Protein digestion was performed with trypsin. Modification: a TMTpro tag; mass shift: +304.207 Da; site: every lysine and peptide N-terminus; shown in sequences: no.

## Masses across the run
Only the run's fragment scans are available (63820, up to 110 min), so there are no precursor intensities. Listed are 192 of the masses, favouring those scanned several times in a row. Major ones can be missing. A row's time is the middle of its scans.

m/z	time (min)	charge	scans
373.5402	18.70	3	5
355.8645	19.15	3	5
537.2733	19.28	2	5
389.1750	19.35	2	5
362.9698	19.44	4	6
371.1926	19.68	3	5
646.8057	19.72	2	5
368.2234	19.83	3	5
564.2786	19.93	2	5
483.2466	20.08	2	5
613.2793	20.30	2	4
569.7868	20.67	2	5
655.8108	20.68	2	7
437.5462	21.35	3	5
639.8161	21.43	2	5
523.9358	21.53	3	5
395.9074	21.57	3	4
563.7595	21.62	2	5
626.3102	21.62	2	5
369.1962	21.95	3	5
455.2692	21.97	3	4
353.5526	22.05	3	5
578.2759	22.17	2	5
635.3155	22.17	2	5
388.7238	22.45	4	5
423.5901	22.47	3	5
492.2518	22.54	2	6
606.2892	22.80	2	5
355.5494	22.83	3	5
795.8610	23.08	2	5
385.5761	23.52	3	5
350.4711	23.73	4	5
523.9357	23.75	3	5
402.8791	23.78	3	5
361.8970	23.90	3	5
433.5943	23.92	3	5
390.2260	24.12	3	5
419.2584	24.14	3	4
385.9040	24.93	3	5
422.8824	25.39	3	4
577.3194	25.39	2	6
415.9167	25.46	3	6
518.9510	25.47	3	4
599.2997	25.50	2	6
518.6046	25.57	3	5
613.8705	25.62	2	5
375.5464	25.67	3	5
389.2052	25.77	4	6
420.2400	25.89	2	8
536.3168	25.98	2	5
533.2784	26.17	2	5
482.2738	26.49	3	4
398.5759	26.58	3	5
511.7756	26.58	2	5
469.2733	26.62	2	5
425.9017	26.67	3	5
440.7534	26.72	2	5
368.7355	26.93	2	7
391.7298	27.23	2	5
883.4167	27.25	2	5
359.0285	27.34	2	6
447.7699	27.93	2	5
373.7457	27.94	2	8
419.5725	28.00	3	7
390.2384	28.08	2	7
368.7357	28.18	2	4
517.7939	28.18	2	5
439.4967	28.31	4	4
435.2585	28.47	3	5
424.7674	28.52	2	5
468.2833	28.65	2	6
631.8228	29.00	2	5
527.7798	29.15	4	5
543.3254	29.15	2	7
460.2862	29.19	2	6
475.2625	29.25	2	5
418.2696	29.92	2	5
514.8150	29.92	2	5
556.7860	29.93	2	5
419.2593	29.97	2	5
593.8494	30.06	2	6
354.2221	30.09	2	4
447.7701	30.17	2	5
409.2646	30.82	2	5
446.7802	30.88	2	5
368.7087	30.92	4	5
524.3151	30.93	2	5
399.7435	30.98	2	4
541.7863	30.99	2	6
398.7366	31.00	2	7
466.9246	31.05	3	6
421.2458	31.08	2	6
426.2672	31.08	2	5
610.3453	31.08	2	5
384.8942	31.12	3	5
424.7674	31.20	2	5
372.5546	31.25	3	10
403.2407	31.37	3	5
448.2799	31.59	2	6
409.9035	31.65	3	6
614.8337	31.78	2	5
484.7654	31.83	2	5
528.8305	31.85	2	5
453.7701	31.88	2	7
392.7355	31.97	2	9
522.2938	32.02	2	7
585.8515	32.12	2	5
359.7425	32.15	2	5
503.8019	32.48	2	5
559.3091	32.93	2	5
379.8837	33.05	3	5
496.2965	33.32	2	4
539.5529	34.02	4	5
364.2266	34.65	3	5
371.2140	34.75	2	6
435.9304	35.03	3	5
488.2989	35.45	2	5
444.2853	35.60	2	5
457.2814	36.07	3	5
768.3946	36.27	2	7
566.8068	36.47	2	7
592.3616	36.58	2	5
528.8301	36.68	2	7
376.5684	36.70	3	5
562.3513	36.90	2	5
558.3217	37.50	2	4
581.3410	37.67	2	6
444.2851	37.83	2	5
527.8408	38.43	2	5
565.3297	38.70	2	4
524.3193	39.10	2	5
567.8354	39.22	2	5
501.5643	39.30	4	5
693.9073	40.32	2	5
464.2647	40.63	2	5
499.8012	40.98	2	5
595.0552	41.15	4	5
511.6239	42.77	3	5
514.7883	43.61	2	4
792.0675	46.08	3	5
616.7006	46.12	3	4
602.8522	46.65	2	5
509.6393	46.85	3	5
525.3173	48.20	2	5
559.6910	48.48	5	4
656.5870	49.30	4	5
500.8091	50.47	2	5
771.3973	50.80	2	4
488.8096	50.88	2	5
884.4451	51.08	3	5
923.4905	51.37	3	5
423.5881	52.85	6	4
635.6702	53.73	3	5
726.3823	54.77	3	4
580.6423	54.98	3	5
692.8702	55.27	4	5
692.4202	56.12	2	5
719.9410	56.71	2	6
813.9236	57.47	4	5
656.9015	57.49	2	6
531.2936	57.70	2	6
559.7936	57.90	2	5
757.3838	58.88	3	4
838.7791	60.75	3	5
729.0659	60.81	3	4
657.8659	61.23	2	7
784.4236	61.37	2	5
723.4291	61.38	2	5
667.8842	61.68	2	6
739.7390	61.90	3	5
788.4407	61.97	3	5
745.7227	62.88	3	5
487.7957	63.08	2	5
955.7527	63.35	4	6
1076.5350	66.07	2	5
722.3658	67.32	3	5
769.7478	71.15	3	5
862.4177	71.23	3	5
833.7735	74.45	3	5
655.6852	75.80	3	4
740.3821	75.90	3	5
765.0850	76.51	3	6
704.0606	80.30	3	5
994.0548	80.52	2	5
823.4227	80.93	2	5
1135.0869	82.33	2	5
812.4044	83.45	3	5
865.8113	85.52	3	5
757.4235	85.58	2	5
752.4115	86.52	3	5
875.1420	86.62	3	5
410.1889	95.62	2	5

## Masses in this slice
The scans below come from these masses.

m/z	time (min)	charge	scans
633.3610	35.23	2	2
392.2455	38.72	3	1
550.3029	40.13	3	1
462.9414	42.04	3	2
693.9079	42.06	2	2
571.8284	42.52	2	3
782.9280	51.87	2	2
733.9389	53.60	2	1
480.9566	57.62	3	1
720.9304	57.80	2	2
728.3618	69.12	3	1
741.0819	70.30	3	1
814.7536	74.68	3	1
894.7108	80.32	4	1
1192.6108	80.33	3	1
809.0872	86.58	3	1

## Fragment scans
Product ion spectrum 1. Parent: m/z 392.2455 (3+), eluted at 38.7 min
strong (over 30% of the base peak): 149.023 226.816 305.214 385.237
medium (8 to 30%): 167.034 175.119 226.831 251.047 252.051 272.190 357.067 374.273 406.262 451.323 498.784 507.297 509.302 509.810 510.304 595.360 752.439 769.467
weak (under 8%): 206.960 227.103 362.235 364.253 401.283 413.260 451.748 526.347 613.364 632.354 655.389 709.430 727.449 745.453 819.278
Call: TPELVRR (0.70)
Labelled peaks:
- whole tag, 305.21
- y6++, 385.24
- y6-NH3, 752.44
- y1, 175.12
- y4++, 272.19
- y6, 769.47
- b1, 406.26
- internal-PELVR, 595.36
- y4-NH3, 526.35
- b3, 632.35
- y5-NH3, 655.39
- y3-NH3, 413.26

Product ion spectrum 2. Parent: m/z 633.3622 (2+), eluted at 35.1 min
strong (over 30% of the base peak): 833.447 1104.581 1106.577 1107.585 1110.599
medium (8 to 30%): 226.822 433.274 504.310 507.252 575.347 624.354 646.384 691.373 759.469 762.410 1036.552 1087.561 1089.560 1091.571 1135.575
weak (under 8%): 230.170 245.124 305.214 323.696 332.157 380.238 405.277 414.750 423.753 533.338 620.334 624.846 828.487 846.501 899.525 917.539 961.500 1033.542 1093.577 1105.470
Call: QAAALSASSR (0.99)
Labelled peaks:
- y9, 833.45
- b4, 646.38
- b1, 433.27
- b3, 575.35
- y8, 762.41
- prec-H2O++, 624.35
- b5, 759.47
- b2, 504.31
- y7, 691.37
- y5, 507.25
- b6, 846.50
- whole tag, 305.21
- prec-NH3++, 624.85
- a1, 405.28
- y2-NH3, 245.12
- b6-H2O, 828.49
- y3-NH3, 332.16
- y6, 620.33
- b7, 917.54
- b7-H2O, 899.53

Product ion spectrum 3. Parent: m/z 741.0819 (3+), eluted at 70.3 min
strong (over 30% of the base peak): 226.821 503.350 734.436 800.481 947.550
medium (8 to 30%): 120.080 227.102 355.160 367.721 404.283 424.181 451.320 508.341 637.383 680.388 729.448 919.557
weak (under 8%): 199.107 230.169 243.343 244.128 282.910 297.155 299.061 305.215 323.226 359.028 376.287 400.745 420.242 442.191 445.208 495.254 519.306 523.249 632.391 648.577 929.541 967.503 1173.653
Call: VVPEAFPEQSVPEGK (0.99)
Labelled peaks:
- y4, 734.44
- b2, 503.35
- b6, 947.55
- b5, 800.48
- y2, 508.34
- internal-PEQ, 355.16
- b1, 404.28
- internal-PE, 227.10
- y4++, 367.72
- y1, 451.32
- b4, 729.45
- y3, 637.38
- a6, 919.56
- imm. F, 120.08
- internal-PE-CO, 199.11
- internal-PEQS, 442.19
- whole tag, 305.22
- internal-PEAF, 445.21
- b8, 1173.65
- a1, 376.29
- b6-H2O, 929.54

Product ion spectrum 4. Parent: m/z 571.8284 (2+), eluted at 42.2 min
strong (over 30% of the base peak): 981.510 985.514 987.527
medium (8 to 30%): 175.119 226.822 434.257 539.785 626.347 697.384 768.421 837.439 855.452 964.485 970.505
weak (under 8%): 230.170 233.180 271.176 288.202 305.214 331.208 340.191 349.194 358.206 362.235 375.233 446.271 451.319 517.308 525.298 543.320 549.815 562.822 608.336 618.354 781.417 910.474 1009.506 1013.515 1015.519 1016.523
Call: GYTAASIR (0.99)
Labelled peaks:
- y1, 175.12
- b4, 697.38
- b5, 768.42
- b6, 855.45
- b3, 626.35
- b6-H2O, 837.44
- b1, 362.24
- y3-NH3, 358.21
- y2-NH3, 271.18
- prec-H2O++, 562.82
- b2, 525.30
- y5, 517.31
- y3, 375.23
- y2, 288.20
- whole tag, 305.21
- b3-H2O, 608.34
- y4, 446.27
- y6, 618.35
- y7, 781.42

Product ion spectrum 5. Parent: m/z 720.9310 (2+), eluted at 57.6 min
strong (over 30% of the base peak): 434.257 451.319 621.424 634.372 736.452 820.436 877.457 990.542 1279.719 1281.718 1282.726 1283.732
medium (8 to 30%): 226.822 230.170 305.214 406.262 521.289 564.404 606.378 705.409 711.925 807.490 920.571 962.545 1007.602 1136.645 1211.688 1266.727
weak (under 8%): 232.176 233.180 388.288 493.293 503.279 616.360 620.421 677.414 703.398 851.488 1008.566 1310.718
Call: ESLADGIK (0.99)
Labelled peaks:
- y3, 621.42
- b5, 820.44
- y1, 451.32
- b1, 434.26
- b7, 990.54
- b6, 877.46
- y4, 736.45
- b3, 634.37
- b4, 705.41
- y5, 807.49
- y7, 1007.60
- b2, 521.29
- whole tag, 305.21
- prec-H2O++, 711.93
- a7, 962.55
- a3, 606.38
- y2, 564.40
- y6, 920.57
- a1, 406.26
- b3-H2O, 616.36
- a2, 493.29
- a4, 677.41
- b2-H2O, 503.28

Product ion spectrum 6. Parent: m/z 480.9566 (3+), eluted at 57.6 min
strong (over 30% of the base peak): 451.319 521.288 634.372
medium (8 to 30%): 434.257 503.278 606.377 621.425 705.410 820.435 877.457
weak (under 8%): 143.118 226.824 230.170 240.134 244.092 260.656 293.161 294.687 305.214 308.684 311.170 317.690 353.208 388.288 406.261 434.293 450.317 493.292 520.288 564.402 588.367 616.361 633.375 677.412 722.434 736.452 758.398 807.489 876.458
The same neutral mass as scan 5, in a different charge state and at about the same time. The peaks in common include that scan's b4, b5, b6, y1, y2, y3, y4 and y5.
Call: ESLADGIK (0.99)
Labelled peaks:
- y1, 451.32
- b2, 521.29
- b3, 634.37
- b6, 877.46
- b5, 820.44
- b4, 705.41
- b1, 434.26
- b2-H2O, 503.28
- a3, 606.38
- y3, 621.43
- b3-H2O, 616.36
- y4, 736.45
- y2, 564.40
- whole tag, 305.21
- a2, 493.29
- internal-ADG, 244.09
- a1, 406.26
- a4, 677.41
- y5, 807.49
- y1-NH3, 434.29

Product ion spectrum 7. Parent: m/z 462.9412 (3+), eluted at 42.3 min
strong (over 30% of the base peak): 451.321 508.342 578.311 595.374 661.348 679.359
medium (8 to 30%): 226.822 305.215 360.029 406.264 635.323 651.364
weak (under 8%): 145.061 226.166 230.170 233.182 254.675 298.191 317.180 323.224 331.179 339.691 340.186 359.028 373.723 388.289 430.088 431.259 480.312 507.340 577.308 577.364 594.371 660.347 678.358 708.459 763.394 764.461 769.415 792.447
Call: TGDTISGK (0.98)
Labelled peaks:
- b4, 679.36
- b3, 578.31
- y3, 595.37
- y2, 508.34
- b4-H2O, 661.35
- y1, 451.32
- a4, 651.36
- b1, 406.26
- whole tag, 305.22
- b5, 792.45
- internal-SG, 145.06
- y3-H2O, 577.36
- y3++, 298.19
- y2++, 254.68
- y4, 708.46
- y1++, 226.17

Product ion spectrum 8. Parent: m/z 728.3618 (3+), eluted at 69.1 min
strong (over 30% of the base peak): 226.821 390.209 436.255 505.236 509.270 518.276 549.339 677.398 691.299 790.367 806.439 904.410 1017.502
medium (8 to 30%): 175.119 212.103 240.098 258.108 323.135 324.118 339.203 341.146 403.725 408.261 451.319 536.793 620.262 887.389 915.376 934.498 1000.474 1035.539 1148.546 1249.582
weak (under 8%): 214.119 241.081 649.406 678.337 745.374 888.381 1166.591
Call: MIQEQTMLNVADN[+0.9840]SGAR (0.99)
Labelled peaks:
- b3, 677.40
- b2, 549.34
- y7, 691.30
- y4, 390.21
- y9, 904.41
- b1, 436.26
- b4, 806.44
- y10, 1017.50
- y5, 505.24
- y8, 790.37
- y6, 620.26
- b6, 1035.54
- b5, 934.50
- internal-QE-H2O, 240.10
- y12, 1249.58
- y9-NH3, 887.39
- y1, 175.12
- internal-QE, 258.11
- y10-NH3, 1000.47
- a1, 408.26
- internal-NV, 214.12
- a3, 649.41
- b7, 1166.59

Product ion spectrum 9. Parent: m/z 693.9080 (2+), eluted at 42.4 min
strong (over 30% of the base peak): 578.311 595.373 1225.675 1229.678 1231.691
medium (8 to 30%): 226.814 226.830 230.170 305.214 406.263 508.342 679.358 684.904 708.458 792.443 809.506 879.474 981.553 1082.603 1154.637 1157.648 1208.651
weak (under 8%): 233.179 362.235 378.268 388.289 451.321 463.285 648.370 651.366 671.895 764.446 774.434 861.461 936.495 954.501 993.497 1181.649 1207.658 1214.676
Same neutral mass as scan 7, at another charge and at about the same time. The peaks in common include that scan's b1, b3, b4, b5, y1, y2, y3 and y4.
Call: TGDTISGK (0.99)
Labelled peaks:
- b3, 578.31
- y3, 595.37
- y5, 809.51
- b5, 792.44
- y2, 508.34
- b4, 679.36
- y7, 981.55
- b6, 879.47
- b1, 406.26
- prec-H2O++, 684.90
- y4, 708.46
- whole tag, 305.21
- y1, 451.32
- a5, 764.45
- b7, 936.50
- b5-H2O, 774.43
- a4, 651.37
- b2, 463.29
- a1, 378.27
- b6-H2O, 861.46

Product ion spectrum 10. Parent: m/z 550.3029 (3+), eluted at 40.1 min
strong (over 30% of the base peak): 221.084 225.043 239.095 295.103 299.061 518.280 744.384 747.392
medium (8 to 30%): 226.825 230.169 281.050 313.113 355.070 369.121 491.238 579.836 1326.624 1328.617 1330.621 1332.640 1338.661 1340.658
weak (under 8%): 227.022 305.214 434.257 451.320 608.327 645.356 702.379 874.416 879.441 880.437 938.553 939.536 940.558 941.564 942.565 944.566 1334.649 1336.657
Call: EYKEMNAR (0.90)
Labelled peaks:
- y6-NH3++, 518.28
- b4++, 579.84
- y4, 491.24
- b6++, 702.38
- b1, 434.26
- y7++, 608.33
- whole tag, 305.21
- b5++, 645.36

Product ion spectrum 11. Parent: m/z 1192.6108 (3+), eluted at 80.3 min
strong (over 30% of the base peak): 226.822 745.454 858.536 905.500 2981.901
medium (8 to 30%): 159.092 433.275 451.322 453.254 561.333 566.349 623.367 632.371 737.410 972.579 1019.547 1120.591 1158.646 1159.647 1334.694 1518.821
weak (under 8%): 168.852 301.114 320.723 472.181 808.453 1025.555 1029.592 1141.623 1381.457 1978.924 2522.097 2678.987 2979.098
Call: QQALINGEWLDANNGEAIDVTNPANGDK (0.99)
Labelled peaks:
- y6, 905.50
- b4, 745.45
- b5, 858.54
- b8 M+1, 1159.65
- y3, 623.37
- b3, 632.37
- b8, 1158.65
- y1, 451.32
- y4, 737.41
- y7, 1019.55
- y6++, 453.25
- y2, 566.35
- y8, 1120.59
- b6, 972.58
- b2, 561.33
- imm. W, 159.09
- y10, 1334.69
- b1, 433.28
- y12, 1518.82
- y5, 808.45
- internal-NGE, 301.11
- b7, 1029.59
- b8-NH3, 1141.62

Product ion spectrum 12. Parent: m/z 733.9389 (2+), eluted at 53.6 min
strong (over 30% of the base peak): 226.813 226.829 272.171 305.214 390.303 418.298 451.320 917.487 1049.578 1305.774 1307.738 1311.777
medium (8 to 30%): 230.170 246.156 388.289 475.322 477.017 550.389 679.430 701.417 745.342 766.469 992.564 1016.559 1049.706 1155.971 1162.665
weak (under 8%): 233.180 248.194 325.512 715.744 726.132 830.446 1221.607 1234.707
Call: IGPESEVK (0.99)
Labelled peaks:
- y7, 1049.58
- b1, 418.30
- y1, 451.32
- a1, 390.30
- whole tag, 305.21
- b6, 917.49
- y2, 550.39
- y6, 992.56
- y4, 766.47
- b2, 475.32
- b7, 1016.56
- b4, 701.42
- y3, 679.43

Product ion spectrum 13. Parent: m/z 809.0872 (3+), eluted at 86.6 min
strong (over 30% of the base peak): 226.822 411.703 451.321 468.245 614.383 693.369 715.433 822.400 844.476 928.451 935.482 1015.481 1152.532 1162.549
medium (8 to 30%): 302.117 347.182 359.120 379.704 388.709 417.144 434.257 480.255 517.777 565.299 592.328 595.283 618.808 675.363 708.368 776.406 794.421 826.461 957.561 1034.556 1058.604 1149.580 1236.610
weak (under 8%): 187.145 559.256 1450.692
Call: EMQEIVDSMTIETYK (0.99)
Labelled peaks:
- b4, 822.40
- y1, 451.32
- b5, 935.48
- y3, 715.43
- y4, 844.48
- y2, 614.38
- b6, 1034.56
- b7, 1149.58
- b2, 565.30
- b8, 1236.61
- b1, 434.26
- y4-H2O, 826.46
- y5, 957.56
- y6, 1058.60
- b10-H2O, 1450.69
Likely also present: TADTTQDDLFSGYLDSFAR, 3+, precursor 809.73. Ions: y4 480.26, b3 592.33, y5 595.28, y6 708.37, b5 794.42, y8 928.45, y9 1015.48, b8 1152.53, y10 1162.55

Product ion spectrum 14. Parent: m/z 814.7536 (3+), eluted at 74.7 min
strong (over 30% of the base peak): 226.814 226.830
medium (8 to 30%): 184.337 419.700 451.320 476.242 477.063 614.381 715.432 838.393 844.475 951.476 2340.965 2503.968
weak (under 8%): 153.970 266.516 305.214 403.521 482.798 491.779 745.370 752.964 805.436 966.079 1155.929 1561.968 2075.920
Call: EM[+15.9949]QEIVDSMTIETYK at M+1 (0.90)
Labelled peaks:
- y1, 451.32
- y2, 614.38
- b5, 951.48
- y3, 715.43
- y4, 844.48
- b4, 838.39
- whole tag, 305.21

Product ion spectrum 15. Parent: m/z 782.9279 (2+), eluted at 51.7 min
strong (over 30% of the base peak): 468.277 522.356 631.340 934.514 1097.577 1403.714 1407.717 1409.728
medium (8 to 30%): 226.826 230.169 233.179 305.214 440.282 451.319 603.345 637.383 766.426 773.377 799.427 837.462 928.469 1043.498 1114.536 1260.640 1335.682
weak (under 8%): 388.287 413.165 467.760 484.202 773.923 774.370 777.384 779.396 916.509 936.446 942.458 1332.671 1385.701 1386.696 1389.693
Call: YYPAEDAK (0.99)
Labelled peaks:
- y6, 934.51
- b1, 468.28
- b2, 631.34
- y2, 522.36
- y7, 1097.58
- b6, 1043.50
- a1, 440.28
- a2, 603.35
- y1, 451.32
- y3, 637.38
- whole tag, 305.21
- y4, 766.43
- b5, 928.47
- b4, 799.43
- b7, 1114.54
- y5, 837.46
- internal-PAED, 413.17
- y6++, 467.76
- prec-H2O++, 773.92
- internal-PAEDA, 484.20
- y6-H2O, 916.51

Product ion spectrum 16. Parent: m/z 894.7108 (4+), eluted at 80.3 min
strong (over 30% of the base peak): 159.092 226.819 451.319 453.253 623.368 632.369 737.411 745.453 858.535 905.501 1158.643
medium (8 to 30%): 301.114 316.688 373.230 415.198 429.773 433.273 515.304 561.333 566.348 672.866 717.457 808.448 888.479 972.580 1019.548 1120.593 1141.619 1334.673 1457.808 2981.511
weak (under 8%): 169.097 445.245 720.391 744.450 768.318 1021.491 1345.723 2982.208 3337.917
The same neutral mass as scan 11, at another charge and at about the same time. Shared peaks include scan 11's y2, y3, y4, y5, y6, y6++, y7 and y8.
Call: QQALINGEWLDANNGEAIDVTNPANGDK (0.99)
Labelled peaks:
- b4, 745.45
- y6, 905.50
- b3, 632.37
- b5, 858.54
- b8, 1158.64
- y3, 623.37
- y4, 737.41
- y6++, 453.25
- y1, 451.32
- imm. W, 159.09
- b6, 972.58
- b2, 561.33
- y6-NH3, 888.48
- y8, 1120.59
- y7, 1019.55
- y2, 566.35
- internal-NGE, 301.11
- b8-NH3, 1141.62
- y5, 808.45
- b1, 433.27
- internal-WLD, 415.20
- a4, 717.46
- b10, 1457.81
- internal-PA, 169.10
- y4-NH3, 720.39

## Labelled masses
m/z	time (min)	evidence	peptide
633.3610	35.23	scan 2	QAAALSASSR
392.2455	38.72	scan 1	TPELVRR (uncertain)
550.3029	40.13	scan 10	EYKEMNAR
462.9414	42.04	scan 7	TGDTISGK
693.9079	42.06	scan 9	TGDTISGK
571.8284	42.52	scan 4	GYTAASIR
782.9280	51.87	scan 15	YYPAEDAK
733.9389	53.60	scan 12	IGPESEVK
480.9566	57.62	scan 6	ESLADGIK
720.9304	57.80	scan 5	ESLADGIK
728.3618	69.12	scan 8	MIQEQTMLNVADN[+0.9840]SGAR
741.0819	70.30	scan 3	VVPEAFPEQSVPEGK
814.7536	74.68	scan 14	EM[+15.9949]QEIVDSMTIETYK at M+1
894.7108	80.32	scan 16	QQALINGEWLDANNGEAIDVTNPANGDK
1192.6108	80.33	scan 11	QQALINGEWLDANNGEAIDVTNPANGDK
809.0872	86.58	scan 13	EMQEIVDSMTIETYK